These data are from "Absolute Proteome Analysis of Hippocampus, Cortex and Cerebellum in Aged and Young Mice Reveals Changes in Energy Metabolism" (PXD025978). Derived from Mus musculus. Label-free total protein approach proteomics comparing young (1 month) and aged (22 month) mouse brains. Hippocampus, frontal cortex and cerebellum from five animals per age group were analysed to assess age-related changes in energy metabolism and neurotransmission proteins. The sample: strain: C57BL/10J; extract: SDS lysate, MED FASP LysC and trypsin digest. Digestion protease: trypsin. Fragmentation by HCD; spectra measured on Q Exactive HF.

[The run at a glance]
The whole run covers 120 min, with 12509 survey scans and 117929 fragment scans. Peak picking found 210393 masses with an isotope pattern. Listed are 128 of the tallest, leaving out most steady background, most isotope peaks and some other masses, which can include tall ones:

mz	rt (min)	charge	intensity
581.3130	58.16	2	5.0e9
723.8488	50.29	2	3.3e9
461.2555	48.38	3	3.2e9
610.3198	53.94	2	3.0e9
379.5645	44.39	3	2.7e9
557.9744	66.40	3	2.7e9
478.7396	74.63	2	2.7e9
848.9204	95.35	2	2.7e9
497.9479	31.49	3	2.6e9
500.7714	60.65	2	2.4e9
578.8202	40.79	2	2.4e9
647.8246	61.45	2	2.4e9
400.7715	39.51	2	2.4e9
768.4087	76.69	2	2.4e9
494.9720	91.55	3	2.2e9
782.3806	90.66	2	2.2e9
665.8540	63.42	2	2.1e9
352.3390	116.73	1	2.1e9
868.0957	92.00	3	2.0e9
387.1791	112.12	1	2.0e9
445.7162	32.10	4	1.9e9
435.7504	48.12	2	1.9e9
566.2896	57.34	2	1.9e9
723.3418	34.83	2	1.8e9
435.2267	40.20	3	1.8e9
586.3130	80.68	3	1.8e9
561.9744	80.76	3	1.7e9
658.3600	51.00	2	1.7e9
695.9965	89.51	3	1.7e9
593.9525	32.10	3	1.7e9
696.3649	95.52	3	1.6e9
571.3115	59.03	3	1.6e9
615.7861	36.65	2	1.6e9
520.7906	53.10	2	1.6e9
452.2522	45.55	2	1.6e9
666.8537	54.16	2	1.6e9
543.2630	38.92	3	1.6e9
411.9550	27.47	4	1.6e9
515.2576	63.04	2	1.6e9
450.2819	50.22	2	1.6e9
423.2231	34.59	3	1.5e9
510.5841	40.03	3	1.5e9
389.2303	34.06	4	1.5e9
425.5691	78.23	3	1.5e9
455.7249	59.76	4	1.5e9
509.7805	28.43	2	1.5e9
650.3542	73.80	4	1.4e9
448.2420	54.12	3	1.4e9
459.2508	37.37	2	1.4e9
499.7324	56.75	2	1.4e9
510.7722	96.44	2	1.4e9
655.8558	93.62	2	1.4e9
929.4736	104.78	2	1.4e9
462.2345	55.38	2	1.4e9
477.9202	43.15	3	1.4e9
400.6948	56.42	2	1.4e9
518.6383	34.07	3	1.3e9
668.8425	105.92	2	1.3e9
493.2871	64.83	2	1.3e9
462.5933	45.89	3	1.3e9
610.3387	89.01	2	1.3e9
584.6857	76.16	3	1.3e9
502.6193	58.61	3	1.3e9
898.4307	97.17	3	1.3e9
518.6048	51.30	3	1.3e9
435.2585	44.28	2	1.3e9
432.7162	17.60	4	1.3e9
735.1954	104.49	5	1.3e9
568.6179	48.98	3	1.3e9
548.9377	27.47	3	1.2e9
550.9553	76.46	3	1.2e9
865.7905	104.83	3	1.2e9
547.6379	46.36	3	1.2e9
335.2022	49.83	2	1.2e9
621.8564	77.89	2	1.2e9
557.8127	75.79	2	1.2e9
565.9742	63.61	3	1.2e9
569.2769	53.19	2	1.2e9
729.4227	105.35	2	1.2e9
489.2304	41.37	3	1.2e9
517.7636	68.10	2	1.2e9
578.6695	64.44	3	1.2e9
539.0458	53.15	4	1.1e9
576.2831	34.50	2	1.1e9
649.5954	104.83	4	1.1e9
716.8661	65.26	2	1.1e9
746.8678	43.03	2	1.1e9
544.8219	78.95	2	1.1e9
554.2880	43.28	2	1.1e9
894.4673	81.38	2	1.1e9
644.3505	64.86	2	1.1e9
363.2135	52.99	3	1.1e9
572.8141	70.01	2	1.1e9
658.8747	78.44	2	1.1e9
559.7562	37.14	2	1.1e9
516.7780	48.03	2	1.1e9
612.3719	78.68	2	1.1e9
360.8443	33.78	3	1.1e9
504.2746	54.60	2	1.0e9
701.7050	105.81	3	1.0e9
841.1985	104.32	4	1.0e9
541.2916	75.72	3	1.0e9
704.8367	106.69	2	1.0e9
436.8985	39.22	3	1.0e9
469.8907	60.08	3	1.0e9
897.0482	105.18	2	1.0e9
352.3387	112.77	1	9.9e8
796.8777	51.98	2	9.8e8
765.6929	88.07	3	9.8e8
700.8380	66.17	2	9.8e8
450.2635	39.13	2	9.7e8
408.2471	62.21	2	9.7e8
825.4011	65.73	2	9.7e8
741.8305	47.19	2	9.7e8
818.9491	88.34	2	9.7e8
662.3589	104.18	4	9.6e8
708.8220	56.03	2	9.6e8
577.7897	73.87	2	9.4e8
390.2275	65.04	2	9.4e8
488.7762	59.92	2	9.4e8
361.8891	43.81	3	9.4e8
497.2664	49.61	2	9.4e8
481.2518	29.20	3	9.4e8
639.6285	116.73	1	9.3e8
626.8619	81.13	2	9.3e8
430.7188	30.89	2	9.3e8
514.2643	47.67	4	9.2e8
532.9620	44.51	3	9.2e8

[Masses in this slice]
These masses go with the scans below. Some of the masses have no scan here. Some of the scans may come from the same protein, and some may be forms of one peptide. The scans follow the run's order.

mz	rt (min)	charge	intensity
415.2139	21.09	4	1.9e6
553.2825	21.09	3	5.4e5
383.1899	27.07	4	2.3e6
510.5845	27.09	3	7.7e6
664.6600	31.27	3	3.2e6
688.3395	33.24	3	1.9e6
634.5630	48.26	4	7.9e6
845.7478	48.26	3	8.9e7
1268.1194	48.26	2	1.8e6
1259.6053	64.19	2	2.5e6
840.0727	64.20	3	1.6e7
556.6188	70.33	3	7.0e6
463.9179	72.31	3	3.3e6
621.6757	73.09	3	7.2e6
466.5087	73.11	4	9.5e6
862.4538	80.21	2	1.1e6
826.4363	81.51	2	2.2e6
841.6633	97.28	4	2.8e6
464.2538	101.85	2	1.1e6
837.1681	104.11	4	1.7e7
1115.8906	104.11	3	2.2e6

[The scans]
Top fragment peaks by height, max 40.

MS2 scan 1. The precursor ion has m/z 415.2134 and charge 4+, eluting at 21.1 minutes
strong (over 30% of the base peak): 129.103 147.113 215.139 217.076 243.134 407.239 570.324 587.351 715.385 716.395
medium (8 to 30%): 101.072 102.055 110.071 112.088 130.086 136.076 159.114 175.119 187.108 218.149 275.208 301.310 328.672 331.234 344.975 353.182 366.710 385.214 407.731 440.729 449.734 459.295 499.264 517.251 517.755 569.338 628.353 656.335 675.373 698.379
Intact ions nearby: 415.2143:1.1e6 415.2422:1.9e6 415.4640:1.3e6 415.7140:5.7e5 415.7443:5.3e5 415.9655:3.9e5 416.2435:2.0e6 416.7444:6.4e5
Peptide: NSMRATVELHEDKK [90%]
Protein: [Pyruvate dehydrogenase (acetyl-transferring)] kinase isozyme 3, mitochondrial (Pdk3, Q922H2)
Assignments: 102.055 imm. E, 110.071 imm. H, 112.088 imm. R-NH3, 129.103 y1-H2O, 130.086 y1-NH3, 147.113 y1, 187.108 y3-NH3^2, 275.208 y2, 328.672 y5^2, 385.214 y6^2, 440.729 y7-H2O^2, 449.734 y7^2, 499.264 y8^2, 656.335 y5

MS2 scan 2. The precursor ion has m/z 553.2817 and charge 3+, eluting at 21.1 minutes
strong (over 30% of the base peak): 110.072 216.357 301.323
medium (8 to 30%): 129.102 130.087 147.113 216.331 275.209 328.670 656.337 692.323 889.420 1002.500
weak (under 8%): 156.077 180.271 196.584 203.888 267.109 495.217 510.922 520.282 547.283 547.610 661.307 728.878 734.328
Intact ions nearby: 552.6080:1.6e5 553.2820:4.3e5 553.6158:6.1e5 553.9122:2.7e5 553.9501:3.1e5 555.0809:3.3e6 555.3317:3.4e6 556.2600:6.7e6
Same neutral mass as scan 1, in a different charge state and at about the same time. Recurring here: that scan's y1, y2, y5 and y5^2.
Peptide: NSMRATVELHEDKK [90%]
Protein: [Pyruvate dehydrogenase (acetyl-transferring)] kinase isozyme 3, mitochondrial (Pdk3, Q922H2)
Assignments: 110.072 imm. H, 129.102 y1-H2O, 130.087 y1-NH3, 147.113 y1, 267.109 internal-HE, 275.209 y2, 328.670 y5^2, 495.217 internal-LHED, 547.283 p-H2O^3, 547.610 p-NH3^3, 656.337 y5, 661.307 b6, 692.323 b12^2, 728.878 y12^2, 889.420 b8, 1002.500 b9

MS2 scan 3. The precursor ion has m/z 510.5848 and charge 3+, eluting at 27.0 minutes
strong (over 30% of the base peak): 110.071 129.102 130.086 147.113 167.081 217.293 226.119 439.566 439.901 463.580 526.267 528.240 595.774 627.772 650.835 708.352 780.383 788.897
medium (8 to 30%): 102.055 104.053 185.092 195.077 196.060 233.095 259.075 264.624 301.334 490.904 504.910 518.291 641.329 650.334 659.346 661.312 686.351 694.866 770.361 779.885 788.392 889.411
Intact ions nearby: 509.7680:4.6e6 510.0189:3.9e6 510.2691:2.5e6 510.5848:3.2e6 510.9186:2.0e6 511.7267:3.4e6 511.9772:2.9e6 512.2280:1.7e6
Against scan 2, the neutral mass is about 128.09 Da lighter. Shared peaks include scan 2's b6, b8 and y1. Moved by the same mass, divided by the ion's charge: scan 2's y5 to 528.240 (y4 here), y5^2 to 264.624 (y4^2 here).
Peptide: NSMRATVELHEDK [99%]
Protein: [Pyruvate dehydrogenase (acetyl-transferring)] kinase isozyme 3, mitochondrial (Pdk3, Q922H2)
Assignments: 102.055 imm. E, 104.053 imm. M, 110.071 imm. H, 129.102 y1-H2O, 130.086 y1-NH3, 147.113 y1, 264.624 y4^2, 504.910 p-NH3^3, 528.240 y4, 641.329 y5, 661.312 b6, 708.352 y12^2, 770.361 y6, 889.411 b8

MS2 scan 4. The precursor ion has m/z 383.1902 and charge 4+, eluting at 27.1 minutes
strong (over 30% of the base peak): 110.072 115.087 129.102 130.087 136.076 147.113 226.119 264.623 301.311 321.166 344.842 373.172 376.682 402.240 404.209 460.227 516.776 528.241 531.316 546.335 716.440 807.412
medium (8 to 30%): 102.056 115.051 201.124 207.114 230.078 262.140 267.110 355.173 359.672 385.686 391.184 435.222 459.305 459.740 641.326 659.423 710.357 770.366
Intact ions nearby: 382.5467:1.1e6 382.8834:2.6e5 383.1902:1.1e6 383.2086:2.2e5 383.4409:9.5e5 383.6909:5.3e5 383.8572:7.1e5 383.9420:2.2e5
The same neutral mass as scan 3, in a different charge state and at about the same time. Recurring here: scan 3's y1, y4, y4^2, y5 and y6.
Peptide: NSMRATVELHEDK [99%]
Protein: [Pyruvate dehydrogenase (acetyl-transferring)] kinase isozyme 3, mitochondrial (Pdk3, Q922H2)
Assignments: 102.056 imm. E, 110.072 imm. H, 129.102 y1-H2O, 130.087 y1-NH3, 147.113 y1, 262.140 y2, 264.623 y4^2, 321.166 y5^2, 373.172 y3-H2O, 376.682 y6-H2O^2, 385.686 y6^2, 391.184 y3, 435.222 y7^2, 528.241 y4, 641.326 y5, 770.366 y6

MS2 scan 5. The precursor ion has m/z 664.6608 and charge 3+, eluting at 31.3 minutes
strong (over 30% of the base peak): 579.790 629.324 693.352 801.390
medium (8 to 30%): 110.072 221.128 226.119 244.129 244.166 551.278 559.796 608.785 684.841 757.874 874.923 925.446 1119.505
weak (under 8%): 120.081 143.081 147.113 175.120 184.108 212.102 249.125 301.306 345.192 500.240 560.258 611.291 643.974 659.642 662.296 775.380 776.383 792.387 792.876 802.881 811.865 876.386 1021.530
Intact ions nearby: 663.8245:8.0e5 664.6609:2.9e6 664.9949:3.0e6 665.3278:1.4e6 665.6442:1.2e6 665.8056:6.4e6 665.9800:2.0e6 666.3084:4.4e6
Peptide: AATFSEQVGGGSGGAGRGGAAAR [90%]
Protein: Synapsin-1 (Syn1, O88935)
Assignments: 120.081 imm. F, 143.081 b2, 175.120 y1, 221.128 internal-TF-CO, 226.119 b3-H2O, 244.129 b3, 249.125 internal-TF, 551.278 y14^2, 579.790 y15^2, 629.324 y16^2, 684.841 y17-NH3^2, 693.352 y17^2, 757.874 y18^2, 792.387 y19-H2O^2, 792.876 y19-NH3^2, 801.390 y19^2, 802.881 b19^2, 874.923 y20^2, 925.446 y21^2

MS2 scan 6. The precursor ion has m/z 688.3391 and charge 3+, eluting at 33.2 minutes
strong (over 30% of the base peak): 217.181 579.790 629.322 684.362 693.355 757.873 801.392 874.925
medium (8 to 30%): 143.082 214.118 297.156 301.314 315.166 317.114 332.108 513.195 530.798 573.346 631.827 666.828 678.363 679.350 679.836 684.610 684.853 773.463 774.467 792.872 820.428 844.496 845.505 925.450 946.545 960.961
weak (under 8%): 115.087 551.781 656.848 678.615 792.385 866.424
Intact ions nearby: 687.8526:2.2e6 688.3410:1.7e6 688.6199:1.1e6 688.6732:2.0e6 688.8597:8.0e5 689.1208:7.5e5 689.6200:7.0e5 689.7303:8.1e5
Relative to scan 5, this peptide measures about 71.03 Da heavier. The peaks in common include scan 5's b2, y15^2, y16^2, y17^2, y18^2, y19^2, y20^2 and y21^2. Shifted by that mass: that scan's b3 to 315.166 (b4 here).
Peptide: AAATFSEQVGGGSGGAGRGGAAAR [90%]
Protein: Synapsin-1 (Syn1, O88935)
Assignments: 115.087 a2, 143.082 b2, 214.118 b3, 297.156 b4-H2O, 315.166 b4, 579.790 y15^2, 629.322 y16^2, 693.355 y17^2, 757.873 y18^2, 792.385 y19-H2O^2, 792.872 y19-NH3^2, 801.392 y19^2, 874.925 y20^2, 925.450 y21^2, 960.961 y22^2

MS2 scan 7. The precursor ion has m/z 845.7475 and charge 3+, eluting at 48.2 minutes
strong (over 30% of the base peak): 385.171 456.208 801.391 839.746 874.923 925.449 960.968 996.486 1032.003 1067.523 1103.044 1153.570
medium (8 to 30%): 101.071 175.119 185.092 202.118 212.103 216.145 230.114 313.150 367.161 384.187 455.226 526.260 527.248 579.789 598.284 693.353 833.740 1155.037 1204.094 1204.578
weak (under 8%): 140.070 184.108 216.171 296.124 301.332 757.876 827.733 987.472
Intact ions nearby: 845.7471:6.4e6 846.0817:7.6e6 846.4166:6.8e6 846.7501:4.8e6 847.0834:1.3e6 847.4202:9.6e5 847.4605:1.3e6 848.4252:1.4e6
Compared with scan 6, the neutral mass is about 472.23 Da heavier. The peaks in common include that scan's y15^2, y17^2, y18^2, y19^2, y20^2, y21^2 and y22^2.
Peptide: QTTAAAAATFSEQVGGGSGGAGRGGAAAR [99%]
Protein: Synapsin-1 (Syn1, O88935)
Assignments: 101.071 a1, 175.119 y1, 202.118 a2, 212.103 b2-H2O, 230.114 b2, 313.150 b3-H2O, 384.187 b4-H2O, 385.171 b4-NH3, 455.226 b5-H2O, 456.208 b5-NH3, 526.260 b6-H2O, 527.248 b6-NH3, 579.789 y15^2, 598.284 b7-NH3, 693.353 y17^2, 757.876 y18^2, 801.391 y19^2, 839.746 p-H2O^3, 874.923 y20^2, 925.449 y21^2, 960.968 y22^2, 987.472 y23-H2O^2, 996.486 y23^2, 1032.003 y24^2, 1067.523 y25^2, 1103.044 y26^2, 1153.570 y27^2, 1204.094 y28^2

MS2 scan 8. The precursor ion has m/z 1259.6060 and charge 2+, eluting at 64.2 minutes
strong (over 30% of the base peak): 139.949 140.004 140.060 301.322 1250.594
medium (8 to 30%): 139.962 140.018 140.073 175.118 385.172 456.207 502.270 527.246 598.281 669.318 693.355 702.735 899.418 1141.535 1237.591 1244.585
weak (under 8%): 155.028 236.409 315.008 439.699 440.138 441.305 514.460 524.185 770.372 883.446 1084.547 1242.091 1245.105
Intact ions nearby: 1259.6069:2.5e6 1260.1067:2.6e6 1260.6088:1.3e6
Compared with scan 6, this peptide measures about 455.20 Da heavier. The peaks in common include scan 6's y17^2. Moved by the same mass: that scan's b2 to 598.281 (b7 here), b3 to 669.318 (b8 here), b4 to 770.372 (b9 here).
Peptide: (pyro)-QTTAAAAATFSEQVGGGSGGAGRGGAAAR [90%]
Protein: Synapsin-1 (Syn1, O88935)
Assignments: 175.118 y1, 385.172 b4, 456.207 b5, 502.270 y6, 527.246 b6, 598.281 b7, 669.318 b8, 693.355 y17^2, 770.372 b9, 883.446 y11-NH3, 899.418 b10-H2O, 1141.535 y15-NH3, 1250.594 p-H2O^2

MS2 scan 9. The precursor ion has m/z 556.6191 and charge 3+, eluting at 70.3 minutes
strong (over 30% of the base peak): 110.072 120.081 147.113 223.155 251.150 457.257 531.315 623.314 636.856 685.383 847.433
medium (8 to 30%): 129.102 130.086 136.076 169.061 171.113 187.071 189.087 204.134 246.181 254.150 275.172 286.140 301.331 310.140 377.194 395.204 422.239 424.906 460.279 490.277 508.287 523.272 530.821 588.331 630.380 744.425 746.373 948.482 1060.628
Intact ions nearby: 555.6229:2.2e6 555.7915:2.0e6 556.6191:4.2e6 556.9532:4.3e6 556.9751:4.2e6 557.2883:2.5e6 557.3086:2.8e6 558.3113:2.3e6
Peptide: HIGSIDPTCNVADVVK [99%]
Protein: [Pyruvate dehydrogenase (acetyl-transferring)] kinase isozyme 3, mitochondrial (Pdk3, Q922H2)
Assignments: 110.072 imm. H, 129.102 y1-H2O, 130.086 y1-NH3, 147.113 y1, 171.113 internal-IG, 187.071 internal-AD, 223.155 a2, 246.181 y2, 251.150 b2, 286.140 internal-VAD, 377.194 b4-H2O, 395.204 b4, 460.279 y4, 490.277 b5-H2O, 508.287 b5, 523.272 y10^2, 531.315 y5, 623.314 b6, 630.380 y6, 744.425 y7, 847.433 y8, 948.482 y9

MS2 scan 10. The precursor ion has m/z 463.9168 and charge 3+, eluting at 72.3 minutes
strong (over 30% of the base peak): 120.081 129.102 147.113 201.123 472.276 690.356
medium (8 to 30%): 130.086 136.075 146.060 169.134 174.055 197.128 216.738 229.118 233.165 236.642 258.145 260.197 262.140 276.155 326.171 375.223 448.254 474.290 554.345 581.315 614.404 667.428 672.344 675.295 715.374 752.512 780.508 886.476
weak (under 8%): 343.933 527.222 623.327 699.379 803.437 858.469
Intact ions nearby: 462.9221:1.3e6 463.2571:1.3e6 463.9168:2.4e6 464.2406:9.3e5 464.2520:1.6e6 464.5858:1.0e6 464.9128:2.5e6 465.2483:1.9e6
Peptide: NVKAINYDPLDK [90%]
Protein: Low-density lipoprotein receptor-related protein 5 (Lrp5, Q91VN0)
Assignments: 129.102 y1-H2O, 130.086 y1-NH3, 136.075 imm. Y, 147.113 y1, 236.642 y4^2, 262.140 y2, 326.171 internal-DPL, 375.223 y3, 472.276 y4, 803.437 b7

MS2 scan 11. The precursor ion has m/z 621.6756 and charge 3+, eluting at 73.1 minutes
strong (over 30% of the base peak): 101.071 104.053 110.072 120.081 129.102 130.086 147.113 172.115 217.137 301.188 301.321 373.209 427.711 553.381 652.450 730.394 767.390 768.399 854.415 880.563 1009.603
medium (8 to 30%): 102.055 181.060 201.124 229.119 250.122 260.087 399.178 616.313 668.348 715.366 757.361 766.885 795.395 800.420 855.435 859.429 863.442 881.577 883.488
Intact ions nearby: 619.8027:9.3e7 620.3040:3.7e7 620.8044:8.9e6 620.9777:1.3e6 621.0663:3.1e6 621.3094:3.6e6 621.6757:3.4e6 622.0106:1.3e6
Peptide: ARVLLVIDEPHTDWAK [90%]
Protein: Synapsin-1 (Syn1, O88935)
Assignments: 102.055 imm. E, 110.072 imm. H, 129.102 y1-H2O, 130.086 y1-NH3, 147.113 y1, 201.124 y2-NH3, 229.119 internal-ID, 427.711 y7^2, 553.381 b5, 652.450 b6, 730.394 b13^2, 757.361 y6, 854.415 y7, 880.563 b8, 1009.603 b9

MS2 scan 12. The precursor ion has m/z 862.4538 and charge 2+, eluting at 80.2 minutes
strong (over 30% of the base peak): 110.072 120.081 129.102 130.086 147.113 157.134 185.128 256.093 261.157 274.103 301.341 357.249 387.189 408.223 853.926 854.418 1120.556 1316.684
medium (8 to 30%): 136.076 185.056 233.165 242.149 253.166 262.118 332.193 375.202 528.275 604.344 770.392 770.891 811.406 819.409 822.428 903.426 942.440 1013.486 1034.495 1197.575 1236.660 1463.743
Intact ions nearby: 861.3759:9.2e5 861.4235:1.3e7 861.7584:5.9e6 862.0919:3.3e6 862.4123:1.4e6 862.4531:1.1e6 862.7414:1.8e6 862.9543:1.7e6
Peptide: ALSSESFERLPVFNK [90%]
Protein: [Pyruvate dehydrogenase (acetyl-transferring)] kinase isozyme 3, mitochondrial (Pdk3, Q922H2)
Assignments: 120.081 imm. F, 129.102 y1-H2O, 130.086 y1-NH3, 147.113 y1, 157.134 a2, 185.128 b2, 261.157 y2, 408.223 y3, 604.344 y5, 770.392 y13^2, 770.891 y13^2+i, 1120.556 b10, 1316.684 b12, 1463.743 b13

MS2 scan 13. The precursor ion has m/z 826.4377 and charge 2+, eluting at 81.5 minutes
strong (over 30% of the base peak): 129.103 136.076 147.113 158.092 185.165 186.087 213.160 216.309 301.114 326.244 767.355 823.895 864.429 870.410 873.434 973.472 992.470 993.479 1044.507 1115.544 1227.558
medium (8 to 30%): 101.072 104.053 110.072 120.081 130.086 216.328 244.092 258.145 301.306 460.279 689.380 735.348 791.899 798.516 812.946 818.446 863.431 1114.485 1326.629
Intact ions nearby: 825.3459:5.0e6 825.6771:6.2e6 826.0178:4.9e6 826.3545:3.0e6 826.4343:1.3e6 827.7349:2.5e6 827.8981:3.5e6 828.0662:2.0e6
Peptide: VLLVIDEPHTDW(ox)AK [20%] or VLLVIDEPH(ox)TDWAK [10%] or VLLVIDEP(ox)HTDWAK [5%]
Protein: Synapsin-1 (Syn1, O88935), if the peptide is right
Assignments, assuming the first: 110.072 imm. H, 129.103 y1-H2O, 130.086 y1-NH3, 147.113 y1, 185.165 a2, 213.160 b2, 326.244 b3, 870.410 y7, 1114.485 y9, 1227.558 y10, 1326.629 y11

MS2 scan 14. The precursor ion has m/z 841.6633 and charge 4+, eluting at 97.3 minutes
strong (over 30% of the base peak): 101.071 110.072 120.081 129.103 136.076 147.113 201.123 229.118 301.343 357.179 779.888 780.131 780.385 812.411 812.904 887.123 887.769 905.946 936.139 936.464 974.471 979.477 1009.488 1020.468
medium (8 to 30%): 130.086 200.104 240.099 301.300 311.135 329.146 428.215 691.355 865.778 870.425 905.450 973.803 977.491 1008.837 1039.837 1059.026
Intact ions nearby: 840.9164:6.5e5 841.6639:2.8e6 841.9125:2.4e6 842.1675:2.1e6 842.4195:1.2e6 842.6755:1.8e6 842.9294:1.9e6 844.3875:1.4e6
Peptide: VEQAEFSDLNLVAHAN(deam)GGFSVDM(ox)EVLRNGVK at M+1 [50%] or VEQAEFSDLNLVAHANGGFSVDM(ox)EVLRN(deam)GVK at M+1 [40%]
Protein: Synapsin-1 (Syn1, O88935)
Assignments, assuming the first: 101.071 imm. Q, 110.072 imm. H, 120.081 imm. F, 129.103 y1-H2O, 130.086 y1-NH3, 147.113 y1, 200.104 internal-QA, 201.123 a2, 229.118 b2, 311.135 internal-EQA-H2O, 329.146 internal-EQA, 357.179 b3, 428.215 b4, 812.411 y15^2, 812.904 b15^2, 870.425 b16^2, 887.123 y25^3, 905.450 y17^2, 905.946 y17^2+i, 936.139 y26^3, 977.491 y19-CH4SO^2, 1009.488 y19^2, 1039.837 b29^3, 1059.026 y20^2

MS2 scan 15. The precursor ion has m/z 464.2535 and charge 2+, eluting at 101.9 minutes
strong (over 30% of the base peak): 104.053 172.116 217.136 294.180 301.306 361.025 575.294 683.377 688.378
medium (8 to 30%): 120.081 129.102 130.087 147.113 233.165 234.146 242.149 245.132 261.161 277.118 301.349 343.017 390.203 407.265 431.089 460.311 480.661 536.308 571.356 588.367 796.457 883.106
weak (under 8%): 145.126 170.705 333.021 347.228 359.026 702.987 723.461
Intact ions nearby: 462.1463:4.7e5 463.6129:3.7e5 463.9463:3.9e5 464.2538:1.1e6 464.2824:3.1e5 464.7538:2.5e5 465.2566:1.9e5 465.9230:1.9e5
Peptide: MLFELFK [99%]
Protein: [Pyruvate dehydrogenase (acetyl-transferring)] kinase isozyme 3, mitochondrial (Pdk3, Q922H2) (or a close relative)
Assignments: 104.053 imm. M, 120.081 imm. F, 129.102 y1-H2O, 130.087 y1-NH3, 147.113 y1, 217.136 a2, 233.165 internal-LF-CO, 245.132 b2, 261.161 internal-LF, 277.118 internal-FE, 294.180 y2, 390.203 internal-LFE, 407.265 y3, 536.308 y4, 683.377 y5, 796.457 y6

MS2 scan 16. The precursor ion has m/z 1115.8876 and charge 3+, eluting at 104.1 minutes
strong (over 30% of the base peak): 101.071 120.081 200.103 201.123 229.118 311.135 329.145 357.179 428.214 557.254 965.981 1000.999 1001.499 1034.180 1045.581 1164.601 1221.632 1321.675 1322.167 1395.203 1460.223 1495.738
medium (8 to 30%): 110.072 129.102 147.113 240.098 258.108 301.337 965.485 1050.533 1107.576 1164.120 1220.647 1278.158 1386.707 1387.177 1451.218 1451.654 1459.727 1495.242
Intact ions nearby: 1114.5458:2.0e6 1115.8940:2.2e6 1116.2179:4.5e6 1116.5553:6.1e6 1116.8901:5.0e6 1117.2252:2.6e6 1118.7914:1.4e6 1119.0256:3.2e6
Peptide: VEQAEFSDLNLVAHANGGFSVDMEVLRNGVK [90%]
Protein: Synapsin-1 (Syn1, O88935)
Assignments: 101.071 imm. Q, 110.072 imm. H, 120.081 imm. F, 129.102 y1-H2O, 147.113 y1, 200.103 internal-QA, 201.123 a2, 229.118 b2, 240.098 internal-EQ-H2O, 258.108 internal-EQ, 311.135 internal-EQA-H2O, 329.145 internal-EQA, 357.179 b3, 428.214 b4, 557.254 b5, 965.485 y18^2, 965.981 y18^2+i, 1000.999 y19^2, 1001.499 y19^2+i, 1045.581 y9, 1050.533 y20^2, 1220.647 y23^2, 1278.158 y24^2, 1321.675 y25^2, 1322.167 y25^2+i, 1386.707 y26-NH3^2, 1387.177 b26^2, 1395.203 y26^2, 1451.218 y27-NH3^2, 1459.727 y27^2, 1460.223 y27^2+i, 1495.242 y28^2, 1495.738 y28^2+i

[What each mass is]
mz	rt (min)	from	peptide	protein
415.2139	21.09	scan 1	NSMRATVELHEDKK	Pdk3
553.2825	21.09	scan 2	NSMRATVELHEDKK	Pdk3
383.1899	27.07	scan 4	NSMRATVELHEDK	Pdk3
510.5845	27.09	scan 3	NSMRATVELHEDK	Pdk3
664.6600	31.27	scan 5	AATFSEQVGGGSGGAGRGGAAAR	Syn1
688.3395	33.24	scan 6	AAATFSEQVGGGSGGAGRGGAAAR	Syn1
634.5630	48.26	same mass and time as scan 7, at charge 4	QTTAAAAATFSEQVGGGSGGAGRGGAAAR	Syn1
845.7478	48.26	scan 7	QTTAAAAATFSEQVGGGSGGAGRGGAAAR	Syn1
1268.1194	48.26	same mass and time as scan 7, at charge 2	QTTAAAAATFSEQVGGGSGGAGRGGAAAR	Syn1
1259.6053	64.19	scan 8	(pyro)-QTTAAAAATFSEQVGGGSGGAGRGGAAAR	Syn1
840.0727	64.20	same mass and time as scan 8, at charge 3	(pyro)-QTTAAAAATFSEQVGGGSGGAGRGGAAAR	Syn1
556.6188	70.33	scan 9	HIGSIDPTCNVADVVK	Pdk3
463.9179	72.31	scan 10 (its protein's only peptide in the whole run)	NVKAINYDPLDK	Lrp5 (rests on one peptide)
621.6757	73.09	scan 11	ARVLLVIDEPHTDWAK	Syn1
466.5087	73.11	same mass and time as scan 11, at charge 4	ARVLLVIDEPHTDWAK	Syn1
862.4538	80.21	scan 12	ALSSESFERLPVFNK	Pdk3
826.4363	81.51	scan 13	VLLVIDEPHTDW(ox)AK (only a guess)	Syn1, if the peptide is right
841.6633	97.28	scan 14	VEQAEFSDLNLVAHAN(deam)GGFSVDM(ox)EVLRNGVK at M+1 (uncertain)	Syn1
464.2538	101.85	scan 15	MLFELFK	Pdk3 (or a close relative)
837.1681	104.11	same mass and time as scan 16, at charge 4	VEQAEFSDLNLVAHANGGFSVDMEVLRNGVK	Syn1
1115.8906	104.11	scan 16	VEQAEFSDLNLVAHANGGFSVDMEVLRNGVK	Syn1

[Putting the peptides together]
- Scans 1, 2, 3, 4, 9, 12 and 15: 5 peptides of [Pyruvate dehydrogenase (acetyl-transferring)] kinase isozyme 3, mitochondrial (Pdk3, Q922H2). These scans cover residues 183-198, 244-264 and 360-374 of its 415 residues. 1 of the peptides could also come from a close relative.
- Scans 5, 6, 7, 8, 11, 14 and 16: 5 peptides of Synapsin-1 (Syn1, O88935). These scans cover residues 86-128 and 143-173 of its 706 residues. Scan 13 may belong here too.